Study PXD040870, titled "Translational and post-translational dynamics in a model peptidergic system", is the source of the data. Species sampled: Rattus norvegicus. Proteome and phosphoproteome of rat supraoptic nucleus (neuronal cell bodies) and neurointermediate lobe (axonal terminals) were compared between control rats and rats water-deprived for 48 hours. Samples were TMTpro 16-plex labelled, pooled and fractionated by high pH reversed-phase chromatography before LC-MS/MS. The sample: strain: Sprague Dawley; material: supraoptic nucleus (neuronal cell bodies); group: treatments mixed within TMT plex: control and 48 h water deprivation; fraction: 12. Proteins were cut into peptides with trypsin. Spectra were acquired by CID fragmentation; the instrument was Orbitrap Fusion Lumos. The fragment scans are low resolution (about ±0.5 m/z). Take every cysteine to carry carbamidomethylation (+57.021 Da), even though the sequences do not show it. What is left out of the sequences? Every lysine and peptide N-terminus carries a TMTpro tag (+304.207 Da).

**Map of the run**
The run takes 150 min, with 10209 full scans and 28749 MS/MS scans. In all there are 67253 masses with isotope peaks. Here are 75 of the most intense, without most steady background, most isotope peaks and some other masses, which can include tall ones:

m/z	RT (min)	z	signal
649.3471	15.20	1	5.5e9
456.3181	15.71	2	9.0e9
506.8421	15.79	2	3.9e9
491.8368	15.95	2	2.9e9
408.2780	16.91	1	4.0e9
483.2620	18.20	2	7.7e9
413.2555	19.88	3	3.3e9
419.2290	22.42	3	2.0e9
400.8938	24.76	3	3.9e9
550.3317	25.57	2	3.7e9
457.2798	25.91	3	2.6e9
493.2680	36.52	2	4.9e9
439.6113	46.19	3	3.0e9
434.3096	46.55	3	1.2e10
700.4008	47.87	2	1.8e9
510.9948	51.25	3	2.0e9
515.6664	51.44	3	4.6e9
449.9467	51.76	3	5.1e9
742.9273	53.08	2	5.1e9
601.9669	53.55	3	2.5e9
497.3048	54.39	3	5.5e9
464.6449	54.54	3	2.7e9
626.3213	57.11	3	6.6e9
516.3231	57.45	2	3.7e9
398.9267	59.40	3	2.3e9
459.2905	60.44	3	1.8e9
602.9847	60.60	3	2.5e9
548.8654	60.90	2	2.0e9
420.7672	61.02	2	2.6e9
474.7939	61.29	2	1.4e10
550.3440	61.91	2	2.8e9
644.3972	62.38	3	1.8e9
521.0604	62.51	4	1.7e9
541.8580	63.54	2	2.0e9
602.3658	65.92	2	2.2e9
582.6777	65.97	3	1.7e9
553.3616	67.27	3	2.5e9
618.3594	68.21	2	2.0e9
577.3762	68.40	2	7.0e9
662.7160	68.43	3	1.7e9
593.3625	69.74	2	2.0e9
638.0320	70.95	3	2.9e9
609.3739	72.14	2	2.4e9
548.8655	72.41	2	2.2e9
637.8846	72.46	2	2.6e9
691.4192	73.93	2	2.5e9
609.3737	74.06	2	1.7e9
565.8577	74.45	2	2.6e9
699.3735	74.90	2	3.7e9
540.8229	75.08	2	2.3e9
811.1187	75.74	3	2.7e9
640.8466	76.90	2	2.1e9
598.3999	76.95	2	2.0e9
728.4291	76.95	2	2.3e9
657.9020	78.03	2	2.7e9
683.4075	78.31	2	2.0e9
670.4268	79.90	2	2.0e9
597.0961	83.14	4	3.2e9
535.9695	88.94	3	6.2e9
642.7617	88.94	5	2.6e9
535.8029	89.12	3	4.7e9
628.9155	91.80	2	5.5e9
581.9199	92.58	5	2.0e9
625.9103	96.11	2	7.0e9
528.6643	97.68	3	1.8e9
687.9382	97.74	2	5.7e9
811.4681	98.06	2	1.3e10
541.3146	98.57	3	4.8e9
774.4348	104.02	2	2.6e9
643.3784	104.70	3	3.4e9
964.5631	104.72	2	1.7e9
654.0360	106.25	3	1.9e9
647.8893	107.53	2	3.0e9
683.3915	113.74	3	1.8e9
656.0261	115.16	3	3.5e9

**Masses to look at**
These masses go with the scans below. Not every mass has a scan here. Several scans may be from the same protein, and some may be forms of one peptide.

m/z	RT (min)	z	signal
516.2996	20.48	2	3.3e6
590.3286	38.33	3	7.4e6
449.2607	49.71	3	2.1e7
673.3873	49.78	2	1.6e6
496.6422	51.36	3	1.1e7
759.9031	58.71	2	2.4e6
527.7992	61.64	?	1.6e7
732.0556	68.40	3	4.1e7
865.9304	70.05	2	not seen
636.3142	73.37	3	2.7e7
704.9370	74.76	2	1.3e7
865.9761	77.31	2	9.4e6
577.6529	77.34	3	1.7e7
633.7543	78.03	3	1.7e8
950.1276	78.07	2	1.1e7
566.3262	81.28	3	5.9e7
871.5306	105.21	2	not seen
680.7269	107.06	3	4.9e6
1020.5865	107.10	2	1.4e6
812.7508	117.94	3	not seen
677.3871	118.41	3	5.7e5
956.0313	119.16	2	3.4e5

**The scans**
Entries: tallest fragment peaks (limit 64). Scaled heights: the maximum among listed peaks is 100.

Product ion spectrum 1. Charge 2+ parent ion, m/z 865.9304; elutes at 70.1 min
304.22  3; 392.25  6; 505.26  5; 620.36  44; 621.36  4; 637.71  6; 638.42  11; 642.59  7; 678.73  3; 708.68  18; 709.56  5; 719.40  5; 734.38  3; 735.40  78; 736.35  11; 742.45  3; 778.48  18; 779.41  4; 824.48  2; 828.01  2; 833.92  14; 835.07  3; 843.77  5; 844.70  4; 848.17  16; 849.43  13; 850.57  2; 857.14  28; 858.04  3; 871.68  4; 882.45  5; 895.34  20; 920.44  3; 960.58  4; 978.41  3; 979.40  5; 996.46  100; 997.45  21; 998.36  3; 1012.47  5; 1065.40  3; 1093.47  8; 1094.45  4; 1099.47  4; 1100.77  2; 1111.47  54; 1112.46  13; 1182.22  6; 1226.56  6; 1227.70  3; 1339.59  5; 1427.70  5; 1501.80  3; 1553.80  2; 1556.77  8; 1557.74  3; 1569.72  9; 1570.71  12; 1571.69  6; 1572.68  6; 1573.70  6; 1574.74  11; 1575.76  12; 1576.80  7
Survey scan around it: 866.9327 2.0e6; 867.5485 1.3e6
Matched peaks: y2 +ER 304.22, y6 719.40, y7 +Y 882.45, y8 +N 996.46, y9 +N[Deamidated] 1111.47, y10 +D 1226.56, y11 +L 1339.59, b1 +S 392.25, b2 +L 505.26, b3 +D 620.36, b4 +N[Deamidated] 735.40, b5 +N 849.43, b6 +Y 1012.47, b7 +S 1099.47, b10 +TLN 1427.70, b11 +E 1556.77, y8-H2O 978.41, y8-NH3 979.40, y9-H2O 1093.47, prec-H2O++ 857.14, b3 iso1 621.36, b4 iso1 736.35, b5 iso1 850.57, y8 iso1 997.45, y9 iso1 1112.46, y10 iso1 1227.70, b11 iso1 1557.74
Suggested sequence: SLDN[Deamidated]NYSTLNER
Match confidence: 0.98
Protein: Catenin delta 1 (Ctnnd1, A0ABK0LIE1)

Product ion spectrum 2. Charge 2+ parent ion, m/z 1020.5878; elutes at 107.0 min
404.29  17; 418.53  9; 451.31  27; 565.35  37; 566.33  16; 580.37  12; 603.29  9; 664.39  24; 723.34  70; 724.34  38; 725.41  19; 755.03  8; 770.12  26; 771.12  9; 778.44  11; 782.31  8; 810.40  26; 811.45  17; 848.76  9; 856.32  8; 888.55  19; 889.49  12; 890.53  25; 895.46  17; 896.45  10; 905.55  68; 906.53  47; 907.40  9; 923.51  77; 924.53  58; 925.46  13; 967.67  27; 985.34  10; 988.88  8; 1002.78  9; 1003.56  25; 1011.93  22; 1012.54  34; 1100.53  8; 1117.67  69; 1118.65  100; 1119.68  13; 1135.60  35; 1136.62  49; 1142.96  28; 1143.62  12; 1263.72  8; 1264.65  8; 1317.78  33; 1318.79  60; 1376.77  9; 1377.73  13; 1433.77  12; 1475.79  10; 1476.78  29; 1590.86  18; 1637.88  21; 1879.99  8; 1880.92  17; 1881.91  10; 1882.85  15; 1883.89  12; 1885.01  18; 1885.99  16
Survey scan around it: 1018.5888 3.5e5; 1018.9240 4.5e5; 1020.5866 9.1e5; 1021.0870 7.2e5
Matched peaks: y1 +K 451.31, y2 +N 565.35, y3 +V 664.39, y5 +QL 905.55, y7 +PD 1117.67, y9 +SL 1317.78, b1 +V 404.29, b4 +GFD 723.34, b5 +S 810.40, b6 +L 923.51, b8 +PD 1135.60, b9 +Q 1263.72, b10 +L 1376.77, b11 +V 1475.79, y5-NH3 888.55, y6-NH3 1003.56, y7-NH3 1100.53, a3 580.37, a5 782.31, a6 895.46, prec-NH3++ 1012.54, y2 iso1 566.33, b4 iso1 724.34, b5 iso1 811.45, y5-NH3 iso1 889.49, y5 iso1 906.53, b9 iso1 1264.65
Suggested sequence: VGFDSLPDQLVNK
Match confidence: 0.99
Protein: Septin-11 (Septin11, B3GNI6)

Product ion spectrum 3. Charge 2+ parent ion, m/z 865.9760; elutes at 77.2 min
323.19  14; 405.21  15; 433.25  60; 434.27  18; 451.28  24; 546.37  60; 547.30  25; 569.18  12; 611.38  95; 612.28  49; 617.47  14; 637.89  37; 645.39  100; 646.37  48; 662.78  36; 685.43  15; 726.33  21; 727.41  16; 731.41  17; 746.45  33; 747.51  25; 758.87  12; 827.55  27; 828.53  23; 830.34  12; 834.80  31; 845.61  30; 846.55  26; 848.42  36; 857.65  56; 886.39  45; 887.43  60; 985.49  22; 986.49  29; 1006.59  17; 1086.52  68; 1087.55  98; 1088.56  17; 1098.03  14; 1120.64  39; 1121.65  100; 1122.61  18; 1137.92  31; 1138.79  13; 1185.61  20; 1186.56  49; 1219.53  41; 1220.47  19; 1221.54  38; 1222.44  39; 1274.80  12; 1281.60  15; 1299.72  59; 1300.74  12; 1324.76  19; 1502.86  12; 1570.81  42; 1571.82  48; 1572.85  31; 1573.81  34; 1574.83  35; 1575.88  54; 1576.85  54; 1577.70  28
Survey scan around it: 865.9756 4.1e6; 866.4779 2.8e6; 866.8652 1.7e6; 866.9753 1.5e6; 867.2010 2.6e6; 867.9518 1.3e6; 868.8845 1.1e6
Matched peaks: y1 +K 451.28, y2 +C 611.38, y3 +D 726.33, y4 +C 886.39, y5 +V 985.49, y6 +T 1086.52, y7 +V 1185.61, b1 +Q 433.25, b2 +L 546.37, b3 +V 645.39, b4 +T 746.45, b5 +V 845.61, b7 +CD 1120.64, y8-NH3 1281.60, b5-H2O 827.55, a1 405.21, a3 617.47, b2 iso1 547.30, y2 iso1 612.28, b3 iso1 646.37
Suggested sequence: QLVTVCDCK
Match confidence: 0.99
Protein: Inositol polyphosphate-4-phosphatase type I A (Inpp4a, Q62784)

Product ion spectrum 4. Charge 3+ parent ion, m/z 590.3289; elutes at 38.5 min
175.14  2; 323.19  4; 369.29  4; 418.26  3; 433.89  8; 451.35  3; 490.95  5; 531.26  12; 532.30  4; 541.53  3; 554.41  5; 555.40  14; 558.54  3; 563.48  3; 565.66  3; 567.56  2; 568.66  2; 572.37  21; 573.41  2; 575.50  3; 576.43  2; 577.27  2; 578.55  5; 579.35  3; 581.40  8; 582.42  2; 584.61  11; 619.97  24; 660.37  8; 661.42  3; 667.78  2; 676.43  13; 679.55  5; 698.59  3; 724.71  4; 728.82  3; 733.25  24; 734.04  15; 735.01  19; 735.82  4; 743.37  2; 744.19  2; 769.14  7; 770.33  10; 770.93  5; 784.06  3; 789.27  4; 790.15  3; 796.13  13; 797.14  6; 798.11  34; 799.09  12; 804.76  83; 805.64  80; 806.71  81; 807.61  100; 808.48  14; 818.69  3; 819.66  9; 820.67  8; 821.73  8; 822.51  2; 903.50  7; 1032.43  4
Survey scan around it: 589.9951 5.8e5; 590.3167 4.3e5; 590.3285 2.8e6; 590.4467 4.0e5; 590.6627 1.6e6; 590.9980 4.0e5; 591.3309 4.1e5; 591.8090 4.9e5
Matched peaks: y1 +R 175.14, y3 +NE 418.26, y4 +L 531.26, y5 +E 660.37, y7 +NE 903.50, y8 +E 1032.43, b2++ +KE 433.89, b4++ +NE 555.40, b5++ +E 619.97, b6++ +L 676.43, b7++ +N 733.25, b8++ +E 798.11, prec-H2O+++ 584.61, y4 iso1 532.30, y5 iso1 661.42
Suggested sequence: KENEELNER
Match confidence: 0.99
Protein: Rho-associated protein kinase 1 (Rock1, Q63644)

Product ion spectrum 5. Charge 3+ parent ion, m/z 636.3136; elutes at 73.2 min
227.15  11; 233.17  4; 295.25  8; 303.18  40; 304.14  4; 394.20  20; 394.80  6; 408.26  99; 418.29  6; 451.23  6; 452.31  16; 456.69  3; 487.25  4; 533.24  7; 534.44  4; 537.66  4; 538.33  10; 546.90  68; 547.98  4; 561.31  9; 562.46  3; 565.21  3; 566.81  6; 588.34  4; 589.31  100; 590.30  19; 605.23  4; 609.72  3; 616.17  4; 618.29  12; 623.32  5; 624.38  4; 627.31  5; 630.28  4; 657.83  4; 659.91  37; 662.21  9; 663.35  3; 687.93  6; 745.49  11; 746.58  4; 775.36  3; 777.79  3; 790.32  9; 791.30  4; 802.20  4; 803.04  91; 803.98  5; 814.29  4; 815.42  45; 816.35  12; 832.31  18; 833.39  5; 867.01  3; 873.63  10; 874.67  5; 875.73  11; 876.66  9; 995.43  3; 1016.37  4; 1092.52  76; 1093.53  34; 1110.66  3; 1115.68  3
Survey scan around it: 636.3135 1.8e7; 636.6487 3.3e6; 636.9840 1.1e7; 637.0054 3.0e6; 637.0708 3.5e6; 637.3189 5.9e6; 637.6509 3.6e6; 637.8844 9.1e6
Matched peaks: y2 +QR 303.18, y3 +D 418.29, y4 +D 533.24, y5 +E 662.21, y6 +L 775.36, y7 +G 832.31, y8 +Y 995.43, y9 +P 1092.52, y9++ 546.90, y11++ +PE 659.91, b1 +F 452.31, b2 +H 589.31, b2++ 295.25, b4 +PE 815.42, b4++ 408.26, b5++ +P 456.69, b7++ +YG 566.81, b8++ +L 623.32, b9++ +E 687.93, b10++ +D 745.49, b11++ +D 803.04, b12++ +Q 867.01, a2 561.31, b2 iso1 590.30, y5 iso1 663.35, b4 iso1 816.35, y7 iso1 833.39, y9 iso1 1093.53
Suggested sequence: FHPEPYGLEDDQR
Match confidence: 0.99
Protein: Catenin delta 1 (Ctnnd1, A0ABK0LIE1)

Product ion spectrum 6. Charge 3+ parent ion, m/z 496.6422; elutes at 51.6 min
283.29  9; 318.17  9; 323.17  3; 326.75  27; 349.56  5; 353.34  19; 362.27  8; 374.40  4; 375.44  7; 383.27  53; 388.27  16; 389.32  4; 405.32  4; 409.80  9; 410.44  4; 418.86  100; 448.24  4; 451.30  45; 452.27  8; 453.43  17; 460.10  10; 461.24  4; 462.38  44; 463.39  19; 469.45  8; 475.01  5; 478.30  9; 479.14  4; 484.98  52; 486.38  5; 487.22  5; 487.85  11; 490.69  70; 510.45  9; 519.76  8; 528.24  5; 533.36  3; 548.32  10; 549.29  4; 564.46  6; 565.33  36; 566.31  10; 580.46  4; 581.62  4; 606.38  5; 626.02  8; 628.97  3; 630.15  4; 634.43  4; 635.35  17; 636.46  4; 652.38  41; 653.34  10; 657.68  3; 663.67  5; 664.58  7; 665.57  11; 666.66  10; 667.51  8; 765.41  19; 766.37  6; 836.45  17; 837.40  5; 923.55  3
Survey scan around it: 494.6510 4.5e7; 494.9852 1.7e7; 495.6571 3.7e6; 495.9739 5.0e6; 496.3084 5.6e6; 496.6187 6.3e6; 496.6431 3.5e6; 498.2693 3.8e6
Matched peaks: y1 +K 451.30, y2 +L 564.46, b7++ 519.76, b7-H2O++ 510.45, a2 462.38, y3 or b3-H2O 635.35, prec-H2O+++ 490.69, y1 iso1 452.27
Suggested sequence: ANYISALK
Match confidence: 0.80
Other contenders: FVTISGQK [0.10]
The fragments do not clearly separate these candidates.
Protein: AT hook containing transcription factor 1 (Ahctf1, A0A0G2K160), if the peptide is right

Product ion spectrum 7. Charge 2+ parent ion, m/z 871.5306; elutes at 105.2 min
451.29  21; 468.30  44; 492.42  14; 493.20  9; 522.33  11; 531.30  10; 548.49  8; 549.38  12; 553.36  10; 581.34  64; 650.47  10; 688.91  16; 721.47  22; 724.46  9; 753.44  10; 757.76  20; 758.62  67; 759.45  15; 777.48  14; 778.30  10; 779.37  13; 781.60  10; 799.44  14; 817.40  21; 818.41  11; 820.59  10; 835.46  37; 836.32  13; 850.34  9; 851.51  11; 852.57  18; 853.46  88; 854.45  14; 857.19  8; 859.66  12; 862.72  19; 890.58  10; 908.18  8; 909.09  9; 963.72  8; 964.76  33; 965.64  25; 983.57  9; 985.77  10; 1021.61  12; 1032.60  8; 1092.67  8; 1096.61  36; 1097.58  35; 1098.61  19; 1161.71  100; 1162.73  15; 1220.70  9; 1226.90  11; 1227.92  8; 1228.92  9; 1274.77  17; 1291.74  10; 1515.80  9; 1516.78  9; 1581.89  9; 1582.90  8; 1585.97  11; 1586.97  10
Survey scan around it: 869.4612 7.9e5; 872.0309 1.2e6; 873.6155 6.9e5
Matched peaks: y1 +K 451.29, y2 +A 522.33, y4 +AQ 721.47, y5 +M 852.57, y6 +L 965.64, y8 +PV 1161.71, y9 +I 1274.77, b1 +Y 468.30, b2 +I 581.34, b4 +PV 777.48, b5 +L 890.58, b6 +M 1021.61, b7 +A 1092.67, b8 +Q 1220.70, b9 +A 1291.74, y5-NH3 835.46, a2 553.36, y3 or a3 650.47, prec-H2O++ 862.72, y5-NH3 iso1 836.32, y8 iso1 1162.73
Suggested sequence: YIPVLMAQAK
Match confidence: 0.99
Protein: Intraflagellar transport protein 70A2 (Ift70a2, Q4QQS2) (or a close relative)

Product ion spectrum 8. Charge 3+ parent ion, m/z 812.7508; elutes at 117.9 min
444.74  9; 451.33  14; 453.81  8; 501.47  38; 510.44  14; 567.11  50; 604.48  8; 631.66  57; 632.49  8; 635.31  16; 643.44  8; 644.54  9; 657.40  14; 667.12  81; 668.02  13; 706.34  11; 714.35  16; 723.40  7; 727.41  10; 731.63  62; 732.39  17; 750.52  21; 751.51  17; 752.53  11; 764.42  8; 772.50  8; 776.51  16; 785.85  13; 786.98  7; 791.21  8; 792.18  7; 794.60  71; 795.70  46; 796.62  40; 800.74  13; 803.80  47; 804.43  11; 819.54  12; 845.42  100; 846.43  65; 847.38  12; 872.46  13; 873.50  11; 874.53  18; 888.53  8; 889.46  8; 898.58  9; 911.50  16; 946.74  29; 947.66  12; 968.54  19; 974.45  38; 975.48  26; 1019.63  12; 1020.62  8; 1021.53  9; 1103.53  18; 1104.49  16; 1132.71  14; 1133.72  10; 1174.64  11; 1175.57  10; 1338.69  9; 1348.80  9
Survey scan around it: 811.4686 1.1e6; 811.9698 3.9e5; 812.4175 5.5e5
Matched peaks: y5 635.31, y7 +PL 845.42, y8 +E 974.45, y9 +E 1103.53, y10 +A 1174.64, b4 706.34, b5 +L 819.54, b7 +SL 1019.63, b8 +L 1132.71, b9++ +E 631.66, b10++ +A 667.12, b11++ +E 731.63, y11-H2O++ 643.44, b6-H2O 888.53, y7 iso1 846.43, y8 iso1 975.48, b7 iso1 1020.62, y9 iso1 1104.49, b8 iso1 1133.72, y10 iso1 1175.57
Suggested sequence: QAMALSLLEAEEPLDEDTR via the M+1 peak
Match confidence: 0.99
Protein: Poly [ADP-ribose] polymerase (Parp10, A0A8I6AH37)

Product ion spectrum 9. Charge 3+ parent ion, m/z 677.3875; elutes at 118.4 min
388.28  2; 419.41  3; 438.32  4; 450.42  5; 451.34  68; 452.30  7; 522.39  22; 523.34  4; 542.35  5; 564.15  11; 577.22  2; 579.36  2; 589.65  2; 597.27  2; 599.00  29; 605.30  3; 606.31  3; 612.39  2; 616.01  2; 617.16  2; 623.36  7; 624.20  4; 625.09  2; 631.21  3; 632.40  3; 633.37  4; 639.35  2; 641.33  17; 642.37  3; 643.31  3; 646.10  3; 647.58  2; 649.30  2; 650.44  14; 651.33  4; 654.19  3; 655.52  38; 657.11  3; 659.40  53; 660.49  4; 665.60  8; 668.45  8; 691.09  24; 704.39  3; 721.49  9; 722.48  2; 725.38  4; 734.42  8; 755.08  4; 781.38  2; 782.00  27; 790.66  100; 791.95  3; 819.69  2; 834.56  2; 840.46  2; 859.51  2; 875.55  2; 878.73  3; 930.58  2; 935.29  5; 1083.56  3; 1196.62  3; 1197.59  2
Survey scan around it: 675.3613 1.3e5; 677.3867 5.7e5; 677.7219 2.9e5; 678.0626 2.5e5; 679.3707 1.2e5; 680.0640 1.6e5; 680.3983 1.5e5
Matched peaks: y1 +K 451.34, y2 +A 522.39, y3 +Q 650.44, y4 +A 721.49, y5 +L 834.56, b3 +GSY 612.39, b5 +N[Deamidated]L 840.46, b7 +QD 1083.56, b8 +L 1196.62, b8++ 599.00, b9++ +L 655.52, b10++ +A 691.09, b12++ +QA 790.66, y1 iso1 452.30, y2 iso1 523.34, y3 iso1 651.33, y4 iso1 722.48, b8 iso1 1197.59
Suggested sequence: GSYN[Deamidated]LQDLLAQAK
Match confidence: 0.95
Protein: Angiotensinogen (Agt, P01015)

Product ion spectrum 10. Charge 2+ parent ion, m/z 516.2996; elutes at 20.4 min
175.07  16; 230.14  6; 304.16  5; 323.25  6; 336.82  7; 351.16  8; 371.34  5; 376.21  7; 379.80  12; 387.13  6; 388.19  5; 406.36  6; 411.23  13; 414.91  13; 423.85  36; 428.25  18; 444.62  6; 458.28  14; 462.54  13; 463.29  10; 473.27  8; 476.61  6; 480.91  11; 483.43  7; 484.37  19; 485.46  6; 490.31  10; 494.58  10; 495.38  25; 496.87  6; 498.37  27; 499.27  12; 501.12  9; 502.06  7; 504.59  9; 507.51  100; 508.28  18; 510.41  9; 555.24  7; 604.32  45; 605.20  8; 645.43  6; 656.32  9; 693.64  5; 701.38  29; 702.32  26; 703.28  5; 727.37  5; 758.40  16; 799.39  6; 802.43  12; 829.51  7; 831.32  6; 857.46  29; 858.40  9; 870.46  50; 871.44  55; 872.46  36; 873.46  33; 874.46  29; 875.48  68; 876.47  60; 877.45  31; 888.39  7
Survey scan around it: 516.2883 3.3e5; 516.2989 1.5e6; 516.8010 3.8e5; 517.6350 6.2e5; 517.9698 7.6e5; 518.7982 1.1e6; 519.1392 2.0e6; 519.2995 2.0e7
Matched peaks: y1 +R 175.07, y4 +PGV 428.25, y6 +NN 656.32, b1 +A 376.21, b2 +N 490.31, b3 +N 604.32, b4 +P 701.38, b5 +G 758.40, b6 +V 857.46, y4-NH3 411.23, b2-NH3 473.27, a6 829.51, prec-H2O++ 507.51, b3 iso1 605.20, b6 iso1 858.40
Suggested sequence: ANNPGVR
Match confidence: 0.98
Protein: Endonuclease/exonuclease/phosphatase family domain-containing protein 1 (Eepd1, Q5XI74)

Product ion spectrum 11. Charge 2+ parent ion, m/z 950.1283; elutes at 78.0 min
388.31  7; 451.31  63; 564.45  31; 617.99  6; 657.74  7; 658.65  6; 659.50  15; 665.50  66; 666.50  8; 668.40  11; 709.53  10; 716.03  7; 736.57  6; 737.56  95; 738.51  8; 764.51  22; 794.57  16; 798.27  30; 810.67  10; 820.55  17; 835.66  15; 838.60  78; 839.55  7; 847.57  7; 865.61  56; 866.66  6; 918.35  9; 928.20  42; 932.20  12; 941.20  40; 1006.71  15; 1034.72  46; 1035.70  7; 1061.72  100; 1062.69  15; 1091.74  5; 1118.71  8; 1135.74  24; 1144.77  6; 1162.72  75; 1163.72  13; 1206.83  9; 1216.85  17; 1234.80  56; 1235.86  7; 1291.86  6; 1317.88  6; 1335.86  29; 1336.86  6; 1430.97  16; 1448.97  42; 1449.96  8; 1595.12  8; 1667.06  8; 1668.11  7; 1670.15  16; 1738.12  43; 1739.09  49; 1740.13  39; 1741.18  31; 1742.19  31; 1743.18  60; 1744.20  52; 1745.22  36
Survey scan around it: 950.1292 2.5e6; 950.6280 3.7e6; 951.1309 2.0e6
Matched peaks: y1 +K 451.31, y2 +L 564.45, y3 +T 665.50, y4 +V 764.51, y5 +T 865.61, y7 +PV 1061.72, y8 +T 1162.72, b1 +K 737.56, b2 +T 838.60, b4 +PV 1034.72, b5 +T 1135.74, b6 +V 1234.80, b6++ 617.99, b7 +T 1335.86, b7++ 668.40, b8 +L 1448.97, y5-H2O 847.57, y8-H2O 1144.77, b2-H2O 820.55, b5-NH3 1118.71, b6-H2O 1216.85, b7-H2O 1317.88, b7-H2O++ 659.50, b8-H2O 1430.97, a1 709.53, a2 810.67, a4 1006.71, a6 1206.83, prec-H2O++ 941.20, y3 iso1 666.50, b1 iso1 738.51, b2 iso1 839.55, y5 iso1 866.66, b4 iso1 1035.70, y7 iso1 1062.69, y8 iso1 1163.72, b6 iso1 1235.86, b7 iso1 1336.86, b8 iso1 1449.96
Suggested sequence: KTPVTVTLK
Match confidence: 0.99
Protein: Hypoxia up-regulated protein 1 (Hyou1, Q63617)

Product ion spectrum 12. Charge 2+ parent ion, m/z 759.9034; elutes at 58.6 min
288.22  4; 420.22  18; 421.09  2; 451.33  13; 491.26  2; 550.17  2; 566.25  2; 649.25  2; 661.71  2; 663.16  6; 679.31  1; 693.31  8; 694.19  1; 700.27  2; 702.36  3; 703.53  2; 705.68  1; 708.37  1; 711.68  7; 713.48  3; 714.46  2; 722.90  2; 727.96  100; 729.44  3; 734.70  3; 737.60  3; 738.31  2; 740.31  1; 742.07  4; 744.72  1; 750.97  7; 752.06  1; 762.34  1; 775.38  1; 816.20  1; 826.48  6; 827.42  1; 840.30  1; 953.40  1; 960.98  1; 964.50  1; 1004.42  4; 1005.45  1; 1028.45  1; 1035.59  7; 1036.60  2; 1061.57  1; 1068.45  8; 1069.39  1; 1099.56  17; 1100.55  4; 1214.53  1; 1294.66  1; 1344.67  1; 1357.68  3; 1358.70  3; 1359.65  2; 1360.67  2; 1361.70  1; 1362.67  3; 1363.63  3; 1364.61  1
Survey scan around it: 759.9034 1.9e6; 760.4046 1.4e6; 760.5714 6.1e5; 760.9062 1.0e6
Matched peaks: y1 +K 451.33, y4 +M[Oxidation]ID 826.48, y7 +ASD 1099.56, b1 +N[Deamidated] 420.22, b2 +A 491.26, b4 +SD 693.31, b7 +M[Oxidation]ID 1068.45, prec-H2O++ 750.97, b1 iso1 421.09, b4 iso1 694.19, y4 iso1 827.42, b7 iso1 1069.39, y7 iso1 1100.55
Suggested sequence: N[Deamidated]ASDM[Oxidation]IDK
Match confidence: 0.99
Protein: ATP synthase F(1) complex subunit gamma, mitochondrial (Atp5f1c, P35435)

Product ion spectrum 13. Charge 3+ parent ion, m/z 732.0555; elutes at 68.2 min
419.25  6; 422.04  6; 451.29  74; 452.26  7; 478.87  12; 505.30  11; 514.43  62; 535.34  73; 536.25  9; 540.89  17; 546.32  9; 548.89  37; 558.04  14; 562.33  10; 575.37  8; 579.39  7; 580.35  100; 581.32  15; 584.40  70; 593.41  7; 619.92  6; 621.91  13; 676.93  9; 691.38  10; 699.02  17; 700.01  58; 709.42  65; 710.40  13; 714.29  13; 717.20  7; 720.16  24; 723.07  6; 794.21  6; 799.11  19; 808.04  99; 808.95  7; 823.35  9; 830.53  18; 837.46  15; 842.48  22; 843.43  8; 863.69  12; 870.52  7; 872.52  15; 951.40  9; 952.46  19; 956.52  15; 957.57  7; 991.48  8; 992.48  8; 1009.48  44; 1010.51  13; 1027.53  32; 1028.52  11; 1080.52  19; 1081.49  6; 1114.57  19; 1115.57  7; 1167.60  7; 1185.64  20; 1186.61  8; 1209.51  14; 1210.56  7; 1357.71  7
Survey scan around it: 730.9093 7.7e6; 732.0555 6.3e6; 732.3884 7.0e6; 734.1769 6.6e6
Matched peaks: y1 +K 451.29, y2 +E 580.35, y3 +E 709.42, y4 +Q 837.46, y4++ 419.25, y5 +D 952.46, y6 +G 1009.48, y7 +A 1080.52, y7++ 540.89, y8 +S 1167.60, y8++ 584.40, y9++ +A 619.92, y10++ +N 676.93, y13++ +PPL 830.53, b2 +TE 535.34, b5 +PPL 842.48, b6 +N 956.52, b6++ 478.87, b7 +A 1027.53, b7++ 514.43, b8 +S 1114.57, b8++ 558.04, b9 +A 1185.64, b9++ 593.41, b10++ +G 621.91, b11 +D 1357.71, b13++ +QE 808.04, b14++ +E 872.52, y2-H2O 562.33, y3-H2O 691.38, y6-H2O 991.48, y6-NH3 992.48, y8-H2O++ 575.37, b8-H2O++ 548.89, b13-H2O++ 799.11, b7-H2O++ or y6++ 505.30, y1 iso1 452.26, b2 iso1 536.25, y2 iso1 581.32, y3 iso1 710.40, b5 iso1 843.43, b6 iso1 957.57, y6 iso1 1010.51, b7 iso1 1028.52, y7 iso1 1081.49, b8 iso1 1115.57, b9 iso1 1186.61
Suggested sequence: TEPPLNASAGDQEEK
Match confidence: 0.99
Protein: Hypoxia up-regulated protein 1 (Hyou1, Q63617)

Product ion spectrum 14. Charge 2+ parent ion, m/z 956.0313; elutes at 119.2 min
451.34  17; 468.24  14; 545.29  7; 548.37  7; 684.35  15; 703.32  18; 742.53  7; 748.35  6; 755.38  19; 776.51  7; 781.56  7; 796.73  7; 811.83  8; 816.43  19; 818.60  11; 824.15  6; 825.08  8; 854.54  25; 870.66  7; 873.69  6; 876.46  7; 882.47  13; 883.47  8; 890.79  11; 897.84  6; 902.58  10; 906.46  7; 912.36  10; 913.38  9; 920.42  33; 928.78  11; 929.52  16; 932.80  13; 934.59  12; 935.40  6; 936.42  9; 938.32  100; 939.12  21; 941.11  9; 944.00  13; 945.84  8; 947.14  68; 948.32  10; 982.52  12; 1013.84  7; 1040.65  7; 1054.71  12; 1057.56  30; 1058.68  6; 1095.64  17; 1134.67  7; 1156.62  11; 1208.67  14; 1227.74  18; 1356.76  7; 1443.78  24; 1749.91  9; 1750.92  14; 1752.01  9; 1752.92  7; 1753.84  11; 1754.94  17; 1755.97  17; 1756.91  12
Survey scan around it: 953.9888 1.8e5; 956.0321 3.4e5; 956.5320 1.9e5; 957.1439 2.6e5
Matched peaks: y4 545.29, y6 +SA 703.32, y7 +L 816.43, y8 +L 929.52, y9 +Q 1057.56, y10 +V 1156.62, y11 +A 1227.74, y12 +E 1356.76, y13 +S 1443.78, b1 +Y 468.24, b3 +SE 684.35, b4 +A 755.38, b5 +V 854.54, b6 +Q 982.52, b7 +L 1095.64, b8 +L 1208.67, y9-NH3 1040.65, prec-H2O++ 947.14, y9 iso1 1058.68
Suggested sequence: YSEAVQLLSAELQR
Match confidence: 0.99
Protein: Intraflagellar transport protein 70A2 (Ift70a2, Q4QQS2)

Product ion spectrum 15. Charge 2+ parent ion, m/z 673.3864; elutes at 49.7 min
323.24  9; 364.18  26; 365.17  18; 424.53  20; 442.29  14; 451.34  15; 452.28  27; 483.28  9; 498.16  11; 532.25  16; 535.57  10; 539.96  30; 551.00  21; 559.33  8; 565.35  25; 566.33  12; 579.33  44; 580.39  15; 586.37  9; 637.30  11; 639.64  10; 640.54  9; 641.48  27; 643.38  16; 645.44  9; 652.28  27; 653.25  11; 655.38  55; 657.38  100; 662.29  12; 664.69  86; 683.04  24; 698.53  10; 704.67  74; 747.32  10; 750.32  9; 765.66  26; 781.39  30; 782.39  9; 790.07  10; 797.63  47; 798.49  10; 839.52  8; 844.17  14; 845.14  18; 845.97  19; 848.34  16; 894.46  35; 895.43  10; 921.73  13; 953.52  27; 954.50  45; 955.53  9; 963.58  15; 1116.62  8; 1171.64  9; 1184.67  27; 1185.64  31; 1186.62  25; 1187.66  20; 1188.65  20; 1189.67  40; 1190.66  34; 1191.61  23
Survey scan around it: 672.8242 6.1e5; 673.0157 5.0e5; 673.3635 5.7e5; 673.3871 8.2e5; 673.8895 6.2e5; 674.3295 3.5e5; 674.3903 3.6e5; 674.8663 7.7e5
Matched peaks: y7 781.39, y8 +L 894.46, b1 +F 452.28, b2 +L 565.35, b4 +GQ 750.32, b6 +NV 963.58, b8 +HA 1171.64, prec-H2O++ 664.69, b2 iso1 566.33, y7 iso1 782.39, y8 iso1 895.43
Suggested sequence: FLGQNVHAR
Match confidence: 0.95
Protein: Inositol polyphosphate-4-phosphatase type I A (Inpp4a, Q62784)

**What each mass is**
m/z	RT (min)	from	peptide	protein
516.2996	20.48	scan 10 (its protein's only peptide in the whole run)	ANNPGVR	Eepd1 (rests on one peptide)
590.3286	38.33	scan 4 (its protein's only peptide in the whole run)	KENEELNER	Rock1 (rests on one peptide)
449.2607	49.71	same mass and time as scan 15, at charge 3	FLGQNVHAR	Inpp4a
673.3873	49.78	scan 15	FLGQNVHAR	Inpp4a
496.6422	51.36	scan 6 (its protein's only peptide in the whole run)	ANYISALK (uncertain)	Ahctf1, if the peptide is right (rests on one peptide)
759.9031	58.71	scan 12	N[Deamidated]ASDM[Oxidation]IDK	Atp5f1c
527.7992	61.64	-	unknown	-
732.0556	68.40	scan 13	TEPPLNASAGDQEEK	Hyou1
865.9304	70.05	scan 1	SLDN[Deamidated]NYSTLNER	Ctnnd1
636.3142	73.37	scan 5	FHPEPYGLEDDQR	Ctnnd1
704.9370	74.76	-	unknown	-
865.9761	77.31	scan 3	QLVTVCDCK	Inpp4a
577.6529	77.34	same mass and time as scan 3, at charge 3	QLVTVCDCK	Inpp4a
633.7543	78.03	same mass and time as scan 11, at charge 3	KTPVTVTLK	Hyou1
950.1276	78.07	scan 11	KTPVTVTLK	Hyou1
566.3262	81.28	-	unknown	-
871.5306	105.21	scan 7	YIPVLMAQAK	Ift70a2 (or a close relative)
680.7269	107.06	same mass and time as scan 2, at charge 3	VGFDSLPDQLVNK	Septin11
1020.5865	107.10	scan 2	VGFDSLPDQLVNK	Septin11
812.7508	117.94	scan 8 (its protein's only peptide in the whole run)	QAMALSLLEAEEPLDEDTR via the M+1 peak	Parp10 (rests on one peptide)
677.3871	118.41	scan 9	GSYN[Deamidated]LQDLLAQAK	Agt
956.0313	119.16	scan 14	YSEAVQLLSAELQR	Ift70a2

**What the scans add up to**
- Scans 1 and 5: 2 peptides of Catenin delta 1 (Ctnnd1, A0ABK0LIE1). These scans cover residues 275-287 and 899-910 of its 967 residues.
- Scans 3 and 15: 2 peptides of Inositol polyphosphate-4-phosphatase type I A (Inpp4a, Q62784). These scans cover residues 458-466 and 823-831 of its 939 residues.
- Scans 7 and 14: 2 peptides of Intraflagellar transport protein 70A2 (Ift70a2, Q4QQS2). These scans cover residues 27-40 and 422-431 of its 664 residues. 1 of the peptides could also come from a close relative.
- Scans 11 and 13: 2 peptides of Hypoxia up-regulated protein 1 (Hyou1, Q63617). These scans cover residues 67-75 and 926-940 of its 999 residues.